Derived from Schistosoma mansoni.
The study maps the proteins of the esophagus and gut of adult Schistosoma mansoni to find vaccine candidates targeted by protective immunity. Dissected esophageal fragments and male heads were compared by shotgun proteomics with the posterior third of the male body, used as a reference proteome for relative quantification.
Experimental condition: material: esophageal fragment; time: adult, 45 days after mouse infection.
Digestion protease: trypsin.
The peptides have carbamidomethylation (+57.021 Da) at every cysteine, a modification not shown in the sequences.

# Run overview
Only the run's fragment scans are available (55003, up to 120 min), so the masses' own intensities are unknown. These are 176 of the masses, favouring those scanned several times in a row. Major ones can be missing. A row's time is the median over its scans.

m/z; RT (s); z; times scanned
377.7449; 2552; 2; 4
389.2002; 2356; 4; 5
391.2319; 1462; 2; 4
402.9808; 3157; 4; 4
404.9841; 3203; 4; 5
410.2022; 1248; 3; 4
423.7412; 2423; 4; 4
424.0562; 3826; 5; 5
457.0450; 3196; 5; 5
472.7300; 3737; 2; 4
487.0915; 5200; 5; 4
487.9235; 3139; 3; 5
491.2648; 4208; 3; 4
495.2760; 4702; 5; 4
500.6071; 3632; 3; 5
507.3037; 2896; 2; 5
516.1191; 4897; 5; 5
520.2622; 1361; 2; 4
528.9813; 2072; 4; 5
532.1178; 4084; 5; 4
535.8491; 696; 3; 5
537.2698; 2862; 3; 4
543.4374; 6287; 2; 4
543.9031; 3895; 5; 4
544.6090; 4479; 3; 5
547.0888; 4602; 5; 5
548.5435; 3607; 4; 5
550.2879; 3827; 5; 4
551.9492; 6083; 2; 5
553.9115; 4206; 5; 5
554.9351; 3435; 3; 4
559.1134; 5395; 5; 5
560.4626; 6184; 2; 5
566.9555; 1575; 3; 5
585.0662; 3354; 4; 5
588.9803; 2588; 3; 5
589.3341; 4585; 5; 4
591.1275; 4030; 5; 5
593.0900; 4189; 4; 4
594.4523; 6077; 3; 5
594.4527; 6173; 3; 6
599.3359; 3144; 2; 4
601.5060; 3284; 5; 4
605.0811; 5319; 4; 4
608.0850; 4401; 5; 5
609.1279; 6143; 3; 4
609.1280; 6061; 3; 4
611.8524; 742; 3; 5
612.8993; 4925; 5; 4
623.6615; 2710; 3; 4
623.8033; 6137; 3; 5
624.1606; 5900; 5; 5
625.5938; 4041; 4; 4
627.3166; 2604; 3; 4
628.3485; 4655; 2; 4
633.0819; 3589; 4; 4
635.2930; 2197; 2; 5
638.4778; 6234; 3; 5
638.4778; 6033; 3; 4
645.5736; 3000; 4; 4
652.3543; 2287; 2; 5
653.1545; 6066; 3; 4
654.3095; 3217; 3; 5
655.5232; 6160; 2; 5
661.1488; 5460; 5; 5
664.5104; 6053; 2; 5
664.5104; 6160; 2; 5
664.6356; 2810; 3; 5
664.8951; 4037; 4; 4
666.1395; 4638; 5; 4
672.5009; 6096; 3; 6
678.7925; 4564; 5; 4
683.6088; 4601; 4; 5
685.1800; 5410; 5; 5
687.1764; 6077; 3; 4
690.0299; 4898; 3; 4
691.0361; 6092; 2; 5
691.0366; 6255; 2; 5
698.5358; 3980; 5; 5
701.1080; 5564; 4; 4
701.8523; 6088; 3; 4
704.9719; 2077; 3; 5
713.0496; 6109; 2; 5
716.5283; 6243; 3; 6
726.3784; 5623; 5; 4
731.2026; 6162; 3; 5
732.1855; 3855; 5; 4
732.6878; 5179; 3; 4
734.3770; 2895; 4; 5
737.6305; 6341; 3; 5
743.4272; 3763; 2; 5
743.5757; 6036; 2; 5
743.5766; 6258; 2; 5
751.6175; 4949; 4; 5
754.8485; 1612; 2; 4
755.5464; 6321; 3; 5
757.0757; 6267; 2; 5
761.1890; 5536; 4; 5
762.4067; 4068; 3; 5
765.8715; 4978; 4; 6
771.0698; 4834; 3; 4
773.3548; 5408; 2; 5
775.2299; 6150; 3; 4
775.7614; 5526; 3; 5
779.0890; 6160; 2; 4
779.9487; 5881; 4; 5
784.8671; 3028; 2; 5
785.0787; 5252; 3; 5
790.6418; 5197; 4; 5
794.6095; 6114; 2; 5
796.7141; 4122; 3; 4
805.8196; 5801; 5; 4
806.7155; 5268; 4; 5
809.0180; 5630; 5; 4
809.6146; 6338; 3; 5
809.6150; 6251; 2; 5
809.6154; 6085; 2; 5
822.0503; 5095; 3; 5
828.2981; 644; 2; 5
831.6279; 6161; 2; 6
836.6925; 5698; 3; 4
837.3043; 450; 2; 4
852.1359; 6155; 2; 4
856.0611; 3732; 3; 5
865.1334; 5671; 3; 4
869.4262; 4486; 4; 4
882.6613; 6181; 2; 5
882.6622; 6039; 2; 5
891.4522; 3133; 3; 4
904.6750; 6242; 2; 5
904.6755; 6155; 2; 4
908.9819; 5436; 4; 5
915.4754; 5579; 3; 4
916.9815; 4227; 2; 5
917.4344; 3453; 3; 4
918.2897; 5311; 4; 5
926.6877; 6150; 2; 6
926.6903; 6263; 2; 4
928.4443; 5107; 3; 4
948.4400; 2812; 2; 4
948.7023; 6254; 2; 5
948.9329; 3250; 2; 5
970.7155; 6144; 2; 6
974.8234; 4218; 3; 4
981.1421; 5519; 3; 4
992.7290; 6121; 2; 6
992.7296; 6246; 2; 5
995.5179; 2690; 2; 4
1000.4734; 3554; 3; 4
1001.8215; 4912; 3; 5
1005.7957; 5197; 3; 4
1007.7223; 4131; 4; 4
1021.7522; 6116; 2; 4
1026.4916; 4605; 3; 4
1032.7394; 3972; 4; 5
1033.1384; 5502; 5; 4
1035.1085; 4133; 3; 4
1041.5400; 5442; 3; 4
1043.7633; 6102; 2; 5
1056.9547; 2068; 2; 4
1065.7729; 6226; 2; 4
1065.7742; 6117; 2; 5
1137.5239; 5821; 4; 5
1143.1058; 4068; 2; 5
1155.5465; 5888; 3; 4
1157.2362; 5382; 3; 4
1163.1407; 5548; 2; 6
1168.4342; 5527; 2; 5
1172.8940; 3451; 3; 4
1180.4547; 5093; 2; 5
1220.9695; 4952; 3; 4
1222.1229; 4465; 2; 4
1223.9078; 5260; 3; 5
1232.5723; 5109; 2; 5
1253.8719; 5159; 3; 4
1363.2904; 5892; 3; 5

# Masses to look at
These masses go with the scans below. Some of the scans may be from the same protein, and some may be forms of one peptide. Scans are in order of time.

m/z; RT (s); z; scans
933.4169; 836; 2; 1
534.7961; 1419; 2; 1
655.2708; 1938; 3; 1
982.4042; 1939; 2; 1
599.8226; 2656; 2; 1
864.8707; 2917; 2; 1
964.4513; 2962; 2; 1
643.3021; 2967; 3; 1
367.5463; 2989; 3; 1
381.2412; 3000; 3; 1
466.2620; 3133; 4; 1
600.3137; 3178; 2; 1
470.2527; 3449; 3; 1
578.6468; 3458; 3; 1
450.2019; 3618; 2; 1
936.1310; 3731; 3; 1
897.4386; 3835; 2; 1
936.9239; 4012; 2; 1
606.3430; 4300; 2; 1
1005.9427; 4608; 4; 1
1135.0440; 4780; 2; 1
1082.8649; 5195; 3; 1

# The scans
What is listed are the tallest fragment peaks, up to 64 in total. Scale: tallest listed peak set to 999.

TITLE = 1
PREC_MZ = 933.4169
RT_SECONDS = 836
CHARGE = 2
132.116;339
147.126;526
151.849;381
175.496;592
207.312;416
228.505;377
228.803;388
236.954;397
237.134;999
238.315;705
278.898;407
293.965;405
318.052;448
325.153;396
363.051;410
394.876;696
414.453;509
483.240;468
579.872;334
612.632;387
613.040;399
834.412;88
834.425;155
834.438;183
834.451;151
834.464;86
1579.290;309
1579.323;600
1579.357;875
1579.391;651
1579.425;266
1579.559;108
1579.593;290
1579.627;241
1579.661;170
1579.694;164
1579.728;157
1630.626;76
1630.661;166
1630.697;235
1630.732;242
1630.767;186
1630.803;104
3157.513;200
Call: no reliable match

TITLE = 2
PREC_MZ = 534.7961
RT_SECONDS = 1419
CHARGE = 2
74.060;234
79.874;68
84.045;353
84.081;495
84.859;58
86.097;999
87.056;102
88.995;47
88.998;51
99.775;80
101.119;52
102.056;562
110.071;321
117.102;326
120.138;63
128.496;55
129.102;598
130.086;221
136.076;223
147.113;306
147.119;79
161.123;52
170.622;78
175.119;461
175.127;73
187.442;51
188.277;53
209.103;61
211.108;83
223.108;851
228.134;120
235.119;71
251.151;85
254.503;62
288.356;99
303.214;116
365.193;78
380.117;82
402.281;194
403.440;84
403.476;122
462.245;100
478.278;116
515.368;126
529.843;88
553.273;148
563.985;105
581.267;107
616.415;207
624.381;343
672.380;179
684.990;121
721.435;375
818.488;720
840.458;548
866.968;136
Call: KYDM(+15.99)LVKR (confidence 55%); or VQSELNHLK picked at isotope +1 (confidence 5%); or something unlisted (confidence 40%)
The fragments do not clearly separate these candidates.
Source protein: 4-hydroxybenzoate polyprenyltransferase, mitochondrial (A0A5K4FFI7), if the peptide is right
Explained peaks (top candidate): imm(K-NH3) = 84.081, imm(L/I) = 86.097, imm(Y) = 136.076, y1 = 175.119, y2 = 303.214, y3 = 402.281, y7-NH3++ = 462.245, y4 = 515.368

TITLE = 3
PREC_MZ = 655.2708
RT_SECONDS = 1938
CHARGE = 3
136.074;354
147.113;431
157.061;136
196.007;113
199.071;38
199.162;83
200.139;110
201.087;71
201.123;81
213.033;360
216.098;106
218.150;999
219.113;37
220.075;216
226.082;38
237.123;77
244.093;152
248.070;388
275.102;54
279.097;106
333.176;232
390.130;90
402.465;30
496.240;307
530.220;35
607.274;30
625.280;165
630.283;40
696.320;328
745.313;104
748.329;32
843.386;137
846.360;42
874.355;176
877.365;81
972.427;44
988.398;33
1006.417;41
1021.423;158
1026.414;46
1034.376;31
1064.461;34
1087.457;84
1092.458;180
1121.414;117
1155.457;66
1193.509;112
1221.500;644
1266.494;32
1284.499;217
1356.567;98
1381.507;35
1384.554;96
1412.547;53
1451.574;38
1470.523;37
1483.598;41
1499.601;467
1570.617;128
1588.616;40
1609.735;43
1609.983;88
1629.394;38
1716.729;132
Call: SCSQEERDEFAEYDAK (confidence 99%)
Source protein: Phosphomannomutase (G4VLR0)
Explained peaks: imm(Y) = 136.074, y1 = 147.113, y2-H2O = 200.139, internal AE = 201.087, y2-NH3 = 201.123, internal SQ = 216.098, y2 = 218.150, internal FA = 219.113, a2 = 220.075, b2 = 248.070, internal YD = 279.097, y3 = 333.176, y4 = 496.240, internal EERD = 530.220, y5-H2O = 607.274, y5 = 625.280, y6 = 696.320, y7 = 843.386, y8 = 972.427, y9 = 1087.457, b9 = 1121.414, y14 = 1716.729

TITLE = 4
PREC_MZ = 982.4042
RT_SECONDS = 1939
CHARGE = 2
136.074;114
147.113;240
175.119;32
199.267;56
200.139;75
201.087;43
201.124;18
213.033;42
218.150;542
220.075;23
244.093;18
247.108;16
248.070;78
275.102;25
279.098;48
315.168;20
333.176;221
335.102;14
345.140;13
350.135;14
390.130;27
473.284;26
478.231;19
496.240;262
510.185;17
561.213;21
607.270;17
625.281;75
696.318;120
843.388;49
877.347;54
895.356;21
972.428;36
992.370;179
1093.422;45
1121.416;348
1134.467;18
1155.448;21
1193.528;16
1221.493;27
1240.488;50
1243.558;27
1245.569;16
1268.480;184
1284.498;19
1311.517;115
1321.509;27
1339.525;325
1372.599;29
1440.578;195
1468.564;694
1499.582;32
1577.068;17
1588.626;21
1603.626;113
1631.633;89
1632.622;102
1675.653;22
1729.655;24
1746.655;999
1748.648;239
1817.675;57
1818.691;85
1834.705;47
Same neutral mass as scan 3, at another charge and at about the same time. Shared peaks include that scan's y1, y2, y3, y4, y5, y6, y7 and y8.
Call: SCSQEERDEFAEYDAK (confidence 99%)
Source protein: Phosphomannomutase (G4VLR0)
Explained peaks: imm(Y) = 136.074, y1 = 147.113, y2-H2O = 200.139, internal AE = 201.087, y2-NH3 = 201.124, y2 = 218.150, a2 = 220.075, b2 = 248.070, internal YD = 279.098, y3-H2O = 315.168, y3 = 333.176, b3 = 335.102, internal SQE = 345.140, internal YDA = 350.135, y4-H2O = 478.231, y4 = 496.240, b9++ = 561.213, y5-H2O = 607.270, y5 = 625.281, y6 = 696.318, y7 = 843.388, b7 = 877.347, y8 = 972.428, b8 = 992.370, a9 = 1093.422, b9 = 1121.416, a10 = 1240.488, y10 = 1243.558, b10 = 1268.480, b11-H2O = 1321.509, b11 = 1339.525, y11 = 1372.599, a12 = 1440.578, b12 = 1468.564, a13 = 1603.626, b13 = 1631.633, b14 = 1746.655, b15 = 1817.675, b15 iso1 = 1818.691

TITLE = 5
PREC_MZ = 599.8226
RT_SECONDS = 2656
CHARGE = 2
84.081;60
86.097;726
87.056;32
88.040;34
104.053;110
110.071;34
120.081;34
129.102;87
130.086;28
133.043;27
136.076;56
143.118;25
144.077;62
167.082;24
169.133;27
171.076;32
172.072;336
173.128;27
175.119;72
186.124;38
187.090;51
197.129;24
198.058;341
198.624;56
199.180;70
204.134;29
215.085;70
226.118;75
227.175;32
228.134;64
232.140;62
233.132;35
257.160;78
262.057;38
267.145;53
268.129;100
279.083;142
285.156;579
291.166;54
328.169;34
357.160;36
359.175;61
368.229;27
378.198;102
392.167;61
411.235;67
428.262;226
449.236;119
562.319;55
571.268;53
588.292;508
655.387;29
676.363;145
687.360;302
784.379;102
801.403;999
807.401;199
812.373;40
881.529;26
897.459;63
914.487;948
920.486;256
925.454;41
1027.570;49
Call: NGLINVCPVGR (confidence 99%)
Source protein: Phosphomannomutase (G4VLR0)
Explained peaks: imm(L/I) = 86.097, a1 = 87.056, imm(C(cam)) = 133.043, a2 = 144.077, internal PV-CO = 169.133, b2 = 172.072, y1 = 175.119, internal PV = 197.129, internal LI-CO = 199.180, internal LI = 227.175, internal IN = 228.134, y2 = 232.140, a3 = 257.160, b3-H2O = 267.145, b3-NH3 = 268.129, b3 = 285.156, internal VCP = 357.160, y4-NH3 = 411.235, y4 = 428.262, y8-NH3++ = 449.236, y5-NH3 = 571.268, y5 = 588.292, y6 = 687.360, y7-NH3 = 784.379, y7 = 801.403, y8-NH3 = 897.459, y8 = 914.487, y9 = 1027.570
Probable co-eluting peptide: MM(+15.99)LMNIASSGK (2+, m/z 599.79): y2 = 204.134, b2 = 279.083, y3 = 291.166, y4 = 378.198, b3 = 392.167, y6 = 562.319, y7 = 676.363, y8 = 807.401, y9 = 920.486

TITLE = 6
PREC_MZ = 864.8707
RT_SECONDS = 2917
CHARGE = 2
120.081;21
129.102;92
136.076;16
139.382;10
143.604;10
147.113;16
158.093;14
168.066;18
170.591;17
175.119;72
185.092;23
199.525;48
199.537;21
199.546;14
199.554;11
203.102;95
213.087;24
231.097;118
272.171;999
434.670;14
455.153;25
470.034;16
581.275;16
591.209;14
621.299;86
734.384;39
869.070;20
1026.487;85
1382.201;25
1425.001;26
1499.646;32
Call: TEEGGNDYEIFSDPR (confidence 90%)
Source protein: Phosphomannomutase (G4VLR0)
Explained peaks: imm(F) = 120.081, imm(Y) = 136.076, y1-NH3 = 158.093, y1 = 175.119, a2 = 203.102, b2-H2O = 213.087, b2 = 231.097, y2 = 272.171, y5 = 621.299, y6 = 734.384, y8 = 1026.487

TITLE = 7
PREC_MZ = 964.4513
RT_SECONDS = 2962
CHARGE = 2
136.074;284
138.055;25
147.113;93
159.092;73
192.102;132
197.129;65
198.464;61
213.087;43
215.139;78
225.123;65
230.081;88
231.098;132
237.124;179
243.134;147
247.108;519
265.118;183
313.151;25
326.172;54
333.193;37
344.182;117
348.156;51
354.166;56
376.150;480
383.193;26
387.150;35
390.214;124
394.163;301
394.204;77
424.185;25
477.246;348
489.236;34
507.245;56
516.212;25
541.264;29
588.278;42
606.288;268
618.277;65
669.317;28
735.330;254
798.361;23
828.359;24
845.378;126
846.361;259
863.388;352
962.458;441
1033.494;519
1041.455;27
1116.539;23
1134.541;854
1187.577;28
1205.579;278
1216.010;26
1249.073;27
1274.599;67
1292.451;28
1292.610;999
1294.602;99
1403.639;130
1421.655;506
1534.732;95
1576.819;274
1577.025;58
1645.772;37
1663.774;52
Call: YTELESATAVQEESGWK (confidence 99%)
Source protein: Transmembrane 9 superfamily member (A0A3Q0KRR9)
Explained peaks: imm(Y) = 136.074, y1 = 147.113, imm(W) = 159.092, internal TE-H2O = 213.087, internal EL-CO = 215.139, internal EL-H2O = 225.123, internal TE = 231.098, a2 = 237.124, internal EL = 243.134, b2-H2O = 247.108, b2 = 265.118, internal TEL-H2O = 326.172, y2 = 333.193, internal TEL = 344.182, b3-H2O = 376.150, internal QEE = 387.150, y3 = 390.214, b3 = 394.163, y4 = 477.246, b4-H2O = 489.236, b4 = 507.245, y5-H2O = 588.278, y5 = 606.288, b5-H2O = 618.277, y6 = 735.330, y7-H2O = 845.378, y7-NH3 = 846.361, y7 = 863.388, y8 = 962.458, y9 = 1033.494, y10-H2O = 1116.539, y10 = 1134.541, y11-H2O = 1187.577, y11 = 1205.579, y12-H2O = 1274.599, y12 = 1292.610, y13-H2O = 1403.639, y13 = 1421.655, y14 = 1534.732, y15-H2O = 1645.772, y15 = 1663.774

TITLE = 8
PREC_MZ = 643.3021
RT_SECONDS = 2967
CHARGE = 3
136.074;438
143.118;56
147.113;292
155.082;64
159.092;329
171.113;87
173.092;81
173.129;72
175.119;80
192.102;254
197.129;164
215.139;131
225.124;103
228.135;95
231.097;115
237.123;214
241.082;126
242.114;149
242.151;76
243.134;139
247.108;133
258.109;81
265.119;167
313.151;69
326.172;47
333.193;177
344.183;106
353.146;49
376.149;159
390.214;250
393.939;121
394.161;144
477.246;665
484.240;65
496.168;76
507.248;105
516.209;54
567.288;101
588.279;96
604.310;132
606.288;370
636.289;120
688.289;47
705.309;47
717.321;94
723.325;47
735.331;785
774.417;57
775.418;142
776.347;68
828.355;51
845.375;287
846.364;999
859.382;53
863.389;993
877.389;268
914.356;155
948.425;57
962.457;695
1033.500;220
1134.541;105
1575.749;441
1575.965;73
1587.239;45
The same neutral mass as scan 7, in a different charge state and at about the same time. Recurring here: scan 7's y3, y4, y5, y6, y7, y8, y9 and y10.
Call: YTELESATAVQEESGWK (confidence 99%)
Source protein: Transmembrane 9 superfamily member (A0A3Q0KRR9)
Explained peaks: imm(Y) = 136.074, internal AV-CO = 143.118, y1 = 147.113, internal AT-H2O = 155.082, imm(W) = 159.092, internal AV = 171.113, internal AT = 173.092, internal EL-CO = 215.139, internal EL-H2O = 225.124, internal VQ = 228.135, internal TE = 231.097, a2 = 237.123, internal EL = 243.134, b2-H2O = 247.108, internal QE = 258.109, b2 = 265.119, internal TEL-H2O = 326.172, y2 = 333.193, internal TEL = 344.183, b3-H2O = 376.149, y3 = 390.214, b3 = 394.161, y4 = 477.246, b4 = 507.248, y5-H2O = 588.279, y5 = 606.288, b5 = 636.289, b6-H2O = 705.309, y6-H2O = 717.321, b6 = 723.325, y6 = 735.331, b7-H2O = 776.347, y7-H2O = 845.375, y7-NH3 = 846.364, y7 = 863.389, b8-H2O = 877.389, b9-H2O = 948.425, y8 = 962.457, y9 = 1033.500, y10 = 1134.541

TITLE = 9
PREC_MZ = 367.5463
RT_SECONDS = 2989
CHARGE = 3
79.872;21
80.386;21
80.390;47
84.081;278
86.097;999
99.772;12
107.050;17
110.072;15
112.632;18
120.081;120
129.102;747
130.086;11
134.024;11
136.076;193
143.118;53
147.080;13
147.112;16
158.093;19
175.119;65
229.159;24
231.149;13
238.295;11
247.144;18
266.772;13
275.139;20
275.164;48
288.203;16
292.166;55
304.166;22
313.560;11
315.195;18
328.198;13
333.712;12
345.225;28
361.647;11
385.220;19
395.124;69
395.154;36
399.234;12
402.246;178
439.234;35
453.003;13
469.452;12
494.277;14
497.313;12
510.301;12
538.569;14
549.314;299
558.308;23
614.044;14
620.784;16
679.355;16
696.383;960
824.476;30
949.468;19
Call: IYKFFGGLR (confidence 99%)
Source protein: Transmembrane 9 superfamily member (A0A3Q0KRR9)
Explained peaks: imm(K-NH3) = 84.081, imm(L/I) = 86.097, imm(F) = 120.081, imm(Y) = 136.076, y1-NH3 = 158.093, y1 = 175.119, y5++ = 275.164, y2 = 288.203, internal YK = 292.166, y3-NH3 = 328.198, y3 = 345.225, y4-NH3 = 385.220, y4 = 402.246, internal YKF = 439.234, y8++ = 494.277, y5 = 549.314, y6-NH3 = 679.355, y6 = 696.383, y7 = 824.476

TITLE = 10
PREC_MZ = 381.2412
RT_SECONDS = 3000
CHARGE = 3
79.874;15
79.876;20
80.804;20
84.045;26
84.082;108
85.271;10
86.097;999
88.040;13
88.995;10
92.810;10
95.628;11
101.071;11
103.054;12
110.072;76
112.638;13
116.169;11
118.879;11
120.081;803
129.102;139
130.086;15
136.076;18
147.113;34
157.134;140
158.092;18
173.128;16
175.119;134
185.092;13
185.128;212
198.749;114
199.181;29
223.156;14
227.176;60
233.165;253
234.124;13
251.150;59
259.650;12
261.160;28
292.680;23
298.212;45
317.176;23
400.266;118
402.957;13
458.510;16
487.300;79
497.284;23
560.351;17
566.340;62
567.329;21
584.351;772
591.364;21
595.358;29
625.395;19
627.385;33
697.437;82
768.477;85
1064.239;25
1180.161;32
Call: FLLALPSPKR (confidence 99%)
Source protein: Neuropeptide-Like Protein (G4VD53)
Explained peaks: imm(K-NH3) = 84.082, imm(L/I) = 86.097, imm(F) = 120.081, internal LA-CO = 157.134, y1-NH3 = 158.092, y1 = 175.119, internal PS = 185.092, internal LA = 185.128, internal LL-CO = 199.181, internal LL = 227.176, a2 = 233.165, b2 = 261.160, y5++ = 292.680, internal LLA = 298.212, y3 = 400.266, y4 = 487.300, y5-H2O = 566.340, y5-NH3 = 567.329, y5 = 584.351, y6 = 697.437, y7 = 768.477

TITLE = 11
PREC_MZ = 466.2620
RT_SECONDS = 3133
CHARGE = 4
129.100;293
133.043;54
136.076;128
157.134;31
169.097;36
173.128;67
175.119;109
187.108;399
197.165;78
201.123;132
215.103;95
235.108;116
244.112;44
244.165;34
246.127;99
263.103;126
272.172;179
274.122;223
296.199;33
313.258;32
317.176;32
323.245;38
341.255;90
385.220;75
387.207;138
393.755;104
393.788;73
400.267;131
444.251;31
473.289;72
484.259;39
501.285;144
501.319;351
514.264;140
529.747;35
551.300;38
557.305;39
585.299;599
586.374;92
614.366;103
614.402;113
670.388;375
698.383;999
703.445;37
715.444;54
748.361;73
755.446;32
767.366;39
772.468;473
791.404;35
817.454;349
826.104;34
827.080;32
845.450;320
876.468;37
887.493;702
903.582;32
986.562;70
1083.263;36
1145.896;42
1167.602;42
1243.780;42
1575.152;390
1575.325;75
Call: KVICLFDVDGTLTKPR (confidence 99%)
Source protein: Phosphomannomutase (G4VLR0)
Explained peaks: imm(C(cam)) = 133.043, y1 = 175.119, y2 = 272.172, a3 = 313.258, b3-H2O = 323.245, b3 = 341.255, internal ICL = 387.207, y3 = 400.267, y8++ = 444.251, a4 = 473.289, b4-NH3 = 484.259, b4 = 501.285, y4 = 501.319, y10++ = 551.300, a5 = 586.374, b5 = 614.366, y5 = 614.402, y6 = 715.444, y7-NH3 = 755.446, y7 = 772.468, b7 = 876.468, y8 = 887.493, y9 = 986.562

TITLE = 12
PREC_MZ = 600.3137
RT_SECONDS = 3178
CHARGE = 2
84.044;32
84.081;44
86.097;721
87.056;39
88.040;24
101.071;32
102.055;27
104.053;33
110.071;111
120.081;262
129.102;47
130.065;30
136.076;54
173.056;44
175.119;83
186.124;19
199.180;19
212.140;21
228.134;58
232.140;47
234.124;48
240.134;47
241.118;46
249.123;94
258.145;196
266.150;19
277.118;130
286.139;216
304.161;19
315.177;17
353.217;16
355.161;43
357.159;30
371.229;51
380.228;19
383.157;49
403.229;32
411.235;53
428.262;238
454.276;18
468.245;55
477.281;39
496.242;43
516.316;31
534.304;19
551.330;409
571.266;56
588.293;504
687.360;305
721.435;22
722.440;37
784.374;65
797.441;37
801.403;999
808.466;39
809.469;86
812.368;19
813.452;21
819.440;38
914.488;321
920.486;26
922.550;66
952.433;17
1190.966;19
Against scan 5, this peptide measures about 0.98 Da heavier. Shared peaks include that scan's y1, y2, y4, y5, y6, y7 and y8. Shifted by that mass: scan 5's b2 to 173.056, b3 to 286.139.
Call: N(+0.98)GLINVCPVGR (confidence 98%)
Source protein: Phosphomannomutase (G4VLR0)
Explained peaks: imm(L/I) = 86.097, imm(N) = 87.056, a1 = 88.040, b2 = 173.056, y1 = 175.119, internal IN = 228.134, y2 = 232.140, a3 = 258.145, b3 = 286.139, internal VCP = 357.159, y4-NH3 = 411.235, y4 = 428.262, b5-NH3 = 496.242, y5-NH3 = 571.266, y5 = 588.293, y6 = 687.360, y7-NH3 = 784.374, y7 = 801.403, y8 = 914.488

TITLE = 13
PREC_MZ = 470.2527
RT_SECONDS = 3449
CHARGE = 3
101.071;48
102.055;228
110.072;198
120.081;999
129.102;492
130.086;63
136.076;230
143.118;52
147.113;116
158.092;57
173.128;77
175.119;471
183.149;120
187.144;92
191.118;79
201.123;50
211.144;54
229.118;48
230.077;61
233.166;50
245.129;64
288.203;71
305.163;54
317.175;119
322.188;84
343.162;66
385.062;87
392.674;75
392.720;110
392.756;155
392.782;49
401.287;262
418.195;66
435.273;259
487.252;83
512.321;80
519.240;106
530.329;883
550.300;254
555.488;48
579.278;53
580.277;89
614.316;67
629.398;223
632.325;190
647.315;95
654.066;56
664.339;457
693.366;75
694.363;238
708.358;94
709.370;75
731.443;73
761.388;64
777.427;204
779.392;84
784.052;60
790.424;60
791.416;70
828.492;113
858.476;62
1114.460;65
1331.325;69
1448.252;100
Call: SSKDTILNDLFR (confidence 99%)
Source protein: Ran binding protein 9-related (A0A3Q0KRC5)
Explained peaks: imm(F) = 120.081, y1-NH3 = 158.092, y1 = 175.119, y2-NH3 = 305.163, y2 = 322.188, internal LND = 343.162, b4 = 418.195, y3 = 435.273, b5 = 519.240, y4 = 550.300, b6-H2O = 614.316, b6 = 632.325, y5-NH3 = 647.315, y5 = 664.339, y6 = 777.427

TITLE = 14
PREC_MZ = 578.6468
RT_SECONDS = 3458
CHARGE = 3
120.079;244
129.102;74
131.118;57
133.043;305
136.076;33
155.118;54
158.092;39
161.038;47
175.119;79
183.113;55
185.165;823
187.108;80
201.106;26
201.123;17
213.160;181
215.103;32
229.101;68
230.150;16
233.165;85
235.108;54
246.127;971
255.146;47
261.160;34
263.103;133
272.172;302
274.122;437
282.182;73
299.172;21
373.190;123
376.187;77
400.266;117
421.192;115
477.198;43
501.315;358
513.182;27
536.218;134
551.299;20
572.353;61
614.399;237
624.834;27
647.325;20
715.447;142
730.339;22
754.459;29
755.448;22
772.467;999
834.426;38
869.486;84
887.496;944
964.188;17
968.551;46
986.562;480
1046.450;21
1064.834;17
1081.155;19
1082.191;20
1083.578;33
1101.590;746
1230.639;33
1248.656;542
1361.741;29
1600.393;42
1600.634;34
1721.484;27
Against scan 11, this peptide measures about 128.10 Da lighter. Shared peaks include scan 11's y3, y4, y5, y6, y7, y8, y9 and y10++. Moved by the same mass: that scan's b3 to 213.160 (b2 here), b4 to 373.190 (b3 here).
Call: VICLFDVDGTLTKPR (confidence 99%)
Source protein: Phosphomannomutase (G4VLR0)
Explained peaks: imm(F) = 120.079, imm(C(cam)) = 133.043, y1-NH3 = 158.092, y1 = 175.119, a2 = 185.165, internal DV-CO = 187.108, b2 = 213.160, internal DV = 215.103, internal TK = 230.150, internal LF-CO = 233.165, internal FD-CO = 235.108, internal IC-CO = 246.127, y2-NH3 = 255.146, internal LF = 261.160, internal FD = 263.103, y2 = 272.172, internal IC = 274.122, b3 = 373.190, internal LFD = 376.187, y3 = 400.266, internal CLF = 421.192, internal FDVD = 477.198, y4 = 501.315, internal CLFD = 536.218, y10++ = 551.299, y5 = 614.399, y11++ = 624.834, y6 = 715.447, y7-H2O = 754.459, y7-NH3 = 755.448, y7 = 772.467, y8-H2O = 869.486, y8 = 887.496, y9-H2O = 968.551, y9 = 986.562, y10-H2O = 1083.578, y10 = 1101.590, y11-H2O = 1230.639, y11 = 1248.656, y12 = 1361.741

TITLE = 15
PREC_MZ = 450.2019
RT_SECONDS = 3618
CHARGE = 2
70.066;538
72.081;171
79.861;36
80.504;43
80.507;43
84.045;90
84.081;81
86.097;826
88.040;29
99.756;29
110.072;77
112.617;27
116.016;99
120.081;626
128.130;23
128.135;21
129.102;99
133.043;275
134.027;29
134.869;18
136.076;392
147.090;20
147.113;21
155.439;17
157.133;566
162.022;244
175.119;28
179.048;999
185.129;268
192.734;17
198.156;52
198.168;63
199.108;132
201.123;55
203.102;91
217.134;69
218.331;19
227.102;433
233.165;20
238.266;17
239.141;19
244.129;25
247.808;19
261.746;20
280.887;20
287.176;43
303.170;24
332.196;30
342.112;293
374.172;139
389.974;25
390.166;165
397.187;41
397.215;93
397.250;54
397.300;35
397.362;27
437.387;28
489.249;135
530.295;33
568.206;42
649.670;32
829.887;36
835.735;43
Call: ALFPEYC (confidence 80%); or something unlisted (confidence 20%)
Source protein: Phosphomannomutase (G4VLR0), if the peptide is right
Explained peaks: imm(P) = 70.066, imm(E-H2O) = 84.045, imm(L/I) = 86.097, imm(F) = 120.081, imm(C(cam)) = 133.043, imm(Y) = 136.076, a2 = 157.133, y1 = 179.048, b2 = 185.129, internal PE-CO = 199.108, internal PE = 227.102, b3 = 332.196, y2 = 342.112, internal FPE = 374.172, internal PEY = 390.166, y4 = 568.206

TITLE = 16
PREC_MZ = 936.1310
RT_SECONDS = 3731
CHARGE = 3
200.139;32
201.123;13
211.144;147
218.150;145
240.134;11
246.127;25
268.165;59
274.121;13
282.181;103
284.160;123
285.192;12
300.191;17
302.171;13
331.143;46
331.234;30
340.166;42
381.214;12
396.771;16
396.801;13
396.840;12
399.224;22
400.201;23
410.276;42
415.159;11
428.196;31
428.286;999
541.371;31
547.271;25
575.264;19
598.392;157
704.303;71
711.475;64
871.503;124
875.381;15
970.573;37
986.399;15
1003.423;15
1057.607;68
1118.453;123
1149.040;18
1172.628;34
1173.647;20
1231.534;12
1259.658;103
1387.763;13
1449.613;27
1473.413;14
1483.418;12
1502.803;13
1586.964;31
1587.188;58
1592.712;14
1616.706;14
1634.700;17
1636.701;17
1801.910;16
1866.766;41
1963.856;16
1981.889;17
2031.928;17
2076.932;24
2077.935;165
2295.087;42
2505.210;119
Call: TSIPLGCFEGNQDKSDSVCLGIPLAK (confidence 99%)
Source protein: Transmembrane 9 superfamily member (A0A3Q0KRR9)
Explained peaks: y2-H2O = 200.139, y2-NH3 = 201.123, internal IP = 211.144, y2 = 218.150, internal CL-CO = 246.127, internal PLG = 268.165, internal CL = 274.121, internal PLA = 282.181, b3-H2O = 284.160, b3 = 302.171, internal LGC = 331.143, y3 = 331.234, b4-H2O = 381.214, b4 = 399.224, y4-H2O = 410.276, internal GNQD = 415.159, internal PLGC = 428.196, y4 = 428.286, y5 = 541.371, internal PLGCF = 575.264, y6 = 598.392, internal PLGCFE = 704.303, y7 = 711.475, y8 = 871.503, y9 = 970.573, y10 = 1057.607, y11 = 1172.628, y12 = 1259.658, y13 = 1387.763, y17 = 1801.910, y21 = 2295.087, y23 = 2505.210

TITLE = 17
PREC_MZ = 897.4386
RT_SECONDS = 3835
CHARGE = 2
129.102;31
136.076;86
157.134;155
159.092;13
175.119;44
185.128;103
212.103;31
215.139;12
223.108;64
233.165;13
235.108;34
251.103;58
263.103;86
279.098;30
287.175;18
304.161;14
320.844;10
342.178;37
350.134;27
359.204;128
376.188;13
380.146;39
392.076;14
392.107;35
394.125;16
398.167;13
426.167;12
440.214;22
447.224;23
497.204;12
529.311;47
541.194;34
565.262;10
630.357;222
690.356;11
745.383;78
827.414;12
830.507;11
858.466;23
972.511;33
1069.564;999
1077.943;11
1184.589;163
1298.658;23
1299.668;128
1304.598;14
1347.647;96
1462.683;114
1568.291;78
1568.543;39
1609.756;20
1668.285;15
Call: ALFDYDPNLDTGLPSR (confidence 99%)
Source protein: Cell polarity protein (A0A3Q0KPB9)
Explained peaks: imm(Y) = 136.076, a2 = 157.134, y1 = 175.119, b2 = 185.128, internal PN = 212.103, internal FD-CO = 235.108, internal DY-CO = 251.103, internal FD = 263.103, internal DY = 279.098, y3-NH3 = 342.178, y3 = 359.204, internal LFD = 376.188, internal DYD = 394.125, internal FDY = 426.167, internal DPNL = 440.214, b4 = 447.224, y5 = 529.311, internal FDYD = 541.194, y6 = 630.357, y7 = 745.383, y8 = 858.466, y9 = 972.511, y10 = 1069.564, y11 = 1184.589, y12 = 1347.647, y13 = 1462.683, y14 = 1609.756

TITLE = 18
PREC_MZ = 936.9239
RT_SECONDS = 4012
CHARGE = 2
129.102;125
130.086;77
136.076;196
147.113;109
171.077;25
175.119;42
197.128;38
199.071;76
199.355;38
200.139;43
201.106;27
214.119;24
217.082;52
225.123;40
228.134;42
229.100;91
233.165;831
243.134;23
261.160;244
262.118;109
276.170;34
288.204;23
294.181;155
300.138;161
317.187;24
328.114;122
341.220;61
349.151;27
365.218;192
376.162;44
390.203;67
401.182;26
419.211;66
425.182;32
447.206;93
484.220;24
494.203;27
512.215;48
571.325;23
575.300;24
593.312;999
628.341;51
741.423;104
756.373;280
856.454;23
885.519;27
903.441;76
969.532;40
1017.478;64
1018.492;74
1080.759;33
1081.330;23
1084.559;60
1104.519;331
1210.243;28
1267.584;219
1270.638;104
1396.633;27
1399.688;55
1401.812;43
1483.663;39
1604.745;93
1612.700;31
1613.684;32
Call: FIESEYSNFYPMAFK (confidence 90%)
Source protein: Uncharacterized protein (G4V7X3)
Explained peaks: y1-H2O = 129.102, y1-NH3 = 130.086, imm(Y) = 136.076, y1 = 147.113, internal ES-H2O = 199.071, internal PM-CO = 201.106, internal ES = 217.082, internal IE-H2O = 225.123, internal PM = 229.100, a2 = 233.165, internal IE = 243.134, b2 = 261.160, internal NF = 262.118, y2-H2O = 276.170, y2 = 294.181, internal PMA = 300.138, internal SNF = 349.151, y3 = 365.218, b3 = 390.203, internal NFY = 425.182, internal PMAF = 447.206, internal YSNF = 512.215, y5 = 593.312, y6 = 756.373, y7 = 903.441, y8 = 1017.478, y9 = 1104.519, y10 = 1267.584, y11 = 1396.633, y12 = 1483.663, y13 = 1612.700

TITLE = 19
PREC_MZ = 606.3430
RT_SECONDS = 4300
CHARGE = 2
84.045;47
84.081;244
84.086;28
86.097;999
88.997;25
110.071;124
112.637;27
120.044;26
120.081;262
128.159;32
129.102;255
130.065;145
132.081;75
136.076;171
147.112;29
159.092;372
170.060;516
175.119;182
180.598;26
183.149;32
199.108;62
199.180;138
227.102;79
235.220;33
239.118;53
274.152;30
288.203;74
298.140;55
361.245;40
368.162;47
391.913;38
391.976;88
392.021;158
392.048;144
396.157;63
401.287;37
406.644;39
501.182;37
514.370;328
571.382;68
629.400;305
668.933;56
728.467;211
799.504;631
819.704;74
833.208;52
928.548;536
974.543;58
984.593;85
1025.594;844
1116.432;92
Call: WPEAVDILLR (confidence 99%)
Source protein: Ran binding protein 9-related (A0A3Q0KRC5)
Explained peaks: imm(E-H2O) = 84.045, imm(L/I) = 86.097, imm(W) = 159.092, y1 = 175.119, internal PE-CO = 199.108, internal PE = 227.102, y2 = 288.203, internal PEA = 298.140, y3 = 401.287, y4 = 514.370, y5 = 629.400, y6 = 728.467, y7 = 799.504, y8 = 928.548, y9 = 1025.594

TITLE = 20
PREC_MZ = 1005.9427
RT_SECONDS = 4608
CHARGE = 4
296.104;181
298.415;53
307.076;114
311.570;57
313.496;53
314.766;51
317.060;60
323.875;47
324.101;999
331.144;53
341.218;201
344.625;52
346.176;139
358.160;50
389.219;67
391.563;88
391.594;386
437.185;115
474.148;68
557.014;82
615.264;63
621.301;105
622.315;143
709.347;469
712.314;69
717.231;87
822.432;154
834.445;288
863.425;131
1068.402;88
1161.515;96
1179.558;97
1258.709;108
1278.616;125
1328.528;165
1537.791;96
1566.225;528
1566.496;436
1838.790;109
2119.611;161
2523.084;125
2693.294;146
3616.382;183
Call: YCLQFLEDYDTIHFFGDKTEEGGNDYEIFSDPR (confidence 60%); or something unlisted (confidence 40%)
Source protein: Phosphomannomutase (G4VLR0), if the peptide is right
Explained peaks: a2 = 296.104, b2 = 324.101, internal LED = 358.160, internal LQF = 389.219, b3 = 437.185, y5 = 621.301, b5 = 712.314, y7 = 863.425

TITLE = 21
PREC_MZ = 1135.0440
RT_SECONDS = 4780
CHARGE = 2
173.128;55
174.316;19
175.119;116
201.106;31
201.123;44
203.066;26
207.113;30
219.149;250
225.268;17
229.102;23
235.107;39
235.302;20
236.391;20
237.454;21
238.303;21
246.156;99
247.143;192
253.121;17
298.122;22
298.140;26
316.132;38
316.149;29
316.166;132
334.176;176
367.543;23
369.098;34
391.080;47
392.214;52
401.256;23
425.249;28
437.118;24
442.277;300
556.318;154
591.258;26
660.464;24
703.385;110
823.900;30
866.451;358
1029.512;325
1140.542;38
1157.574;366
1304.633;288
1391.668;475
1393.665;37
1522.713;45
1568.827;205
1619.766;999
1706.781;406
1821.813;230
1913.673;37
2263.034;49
Call: no confident match
Several fragments fit a peptide of similar m/z: VFSLDSPMSFQYYFNPVAR (2+, m/z 1134.54): y1 = 175.119, y2 = 246.156, b2 = 247.143, b3 = 334.176, y4 = 442.277, y5 = 556.318, y6 = 703.385, y7 = 866.451, y8 = 1029.512, y9 = 1157.574, y11 = 1391.668, y12 = 1522.713, y13 = 1619.766

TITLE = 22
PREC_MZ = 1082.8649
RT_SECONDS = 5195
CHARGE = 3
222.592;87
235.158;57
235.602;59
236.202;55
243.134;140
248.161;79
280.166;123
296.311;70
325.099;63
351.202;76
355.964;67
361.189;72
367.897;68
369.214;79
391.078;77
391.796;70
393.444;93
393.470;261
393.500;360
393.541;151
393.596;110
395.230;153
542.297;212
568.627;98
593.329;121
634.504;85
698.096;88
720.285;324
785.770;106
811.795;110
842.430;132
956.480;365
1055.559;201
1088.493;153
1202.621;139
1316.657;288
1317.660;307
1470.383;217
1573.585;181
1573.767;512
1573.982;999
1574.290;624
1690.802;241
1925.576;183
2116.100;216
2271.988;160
Call: ELPISAPSFGESDIIGCGVN(+0.98)FVNNSVFFTK (confidence 55%); or ELPISAPSFGESDIIGCGVNFVNNSVFFTK picked at isotope +1 (confidence 35%)
Either deamidation, or the instrument picked a heavier isotope.
Source protein: Ran binding protein 9-related (A0A3Q0KRC5)
Explained peaks (top candidate): b2 = 243.134, y2 = 248.161, internal FVN = 361.189, internal PISA = 369.214, y3 = 395.230, y4 = 542.297, b6-H2O = 593.329, y7 = 842.430, y8 = 956.480, y9 = 1055.559, y10 = 1202.621, y11 = 1317.660, y15 = 1690.802

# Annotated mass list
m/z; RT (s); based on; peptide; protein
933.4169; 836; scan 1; unknown; -
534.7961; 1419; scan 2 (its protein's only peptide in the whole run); KYDM(+15.99)LVKR (uncertain); 4-hydroxybenzoate polyprenyltransferase, mitochondrial (A0A5K4FFI7), if the peptide is right (rests on one peptide)
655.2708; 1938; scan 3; SCSQEERDEFAEYDAK; Phosphomannomutase (G4VLR0)
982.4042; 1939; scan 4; SCSQEERDEFAEYDAK; Phosphomannomutase (G4VLR0)
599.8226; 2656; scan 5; NGLINVCPVGR; Phosphomannomutase (G4VLR0)
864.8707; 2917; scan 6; TEEGGNDYEIFSDPR; Phosphomannomutase (G4VLR0)
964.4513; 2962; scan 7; YTELESATAVQEESGWK; Transmembrane 9 superfamily member (A0A3Q0KRR9)
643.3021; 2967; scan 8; YTELESATAVQEESGWK; Transmembrane 9 superfamily member (A0A3Q0KRR9)
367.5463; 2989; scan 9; IYKFFGGLR; Transmembrane 9 superfamily member (A0A3Q0KRR9)
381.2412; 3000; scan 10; FLLALPSPKR; Neuropeptide-Like Protein (G4VD53)
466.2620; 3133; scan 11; KVICLFDVDGTLTKPR; Phosphomannomutase (G4VLR0)
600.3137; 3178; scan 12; N(+0.98)GLINVCPVGR; Phosphomannomutase (G4VLR0)
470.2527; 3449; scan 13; SSKDTILNDLFR; Ran binding protein 9-related (A0A3Q0KRC5)
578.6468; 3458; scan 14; VICLFDVDGTLTKPR; Phosphomannomutase (G4VLR0)
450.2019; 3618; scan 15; ALFPEYC (uncertain); Phosphomannomutase (G4VLR0), if the peptide is right
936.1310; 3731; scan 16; TSIPLGCFEGNQDKSDSVCLGIPLAK; Transmembrane 9 superfamily member (A0A3Q0KRR9)
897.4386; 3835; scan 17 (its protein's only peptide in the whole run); ALFDYDPNLDTGLPSR; Cell polarity protein (A0A3Q0KPB9) (rests on one peptide)
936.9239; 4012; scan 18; FIESEYSNFYPMAFK; Uncharacterized protein (G4V7X3)
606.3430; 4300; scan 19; WPEAVDILLR; Ran binding protein 9-related (A0A3Q0KRC5)
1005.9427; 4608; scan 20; YCLQFLEDYDTIHFFGDKTEEGGNDYEIFSDPR (uncertain); Phosphomannomutase (G4VLR0), if the peptide is right
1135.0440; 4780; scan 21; unknown; -
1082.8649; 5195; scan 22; ELPISAPSFGESDIIGCGVN(+0.98)FVNNSVFFTK (uncertain); Ran binding protein 9-related (A0A3Q0KRC5)

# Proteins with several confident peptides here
- Scans 3, 4, 5, 6, 11, 12 and 14: 5 peptides of Phosphomannomutase (G4VLR0). These scans cover residues 4-19, 122-148 and 207-221 of its 245 residues. Scans 15 and 20 may belong here too.
- Scans 7, 8, 9 and 16: 3 peptides of Transmembrane 9 superfamily member (A0A3Q0KRR9). These scans cover residues 160-185, 321-337 and 409-417 of its 651 residues.
- Scans 13, 19 and 22: 3 peptides of Ran binding protein 9-related (A0A3Q0KRC5). These scans cover residues 135-164 and 391-412 of its 1285 residues.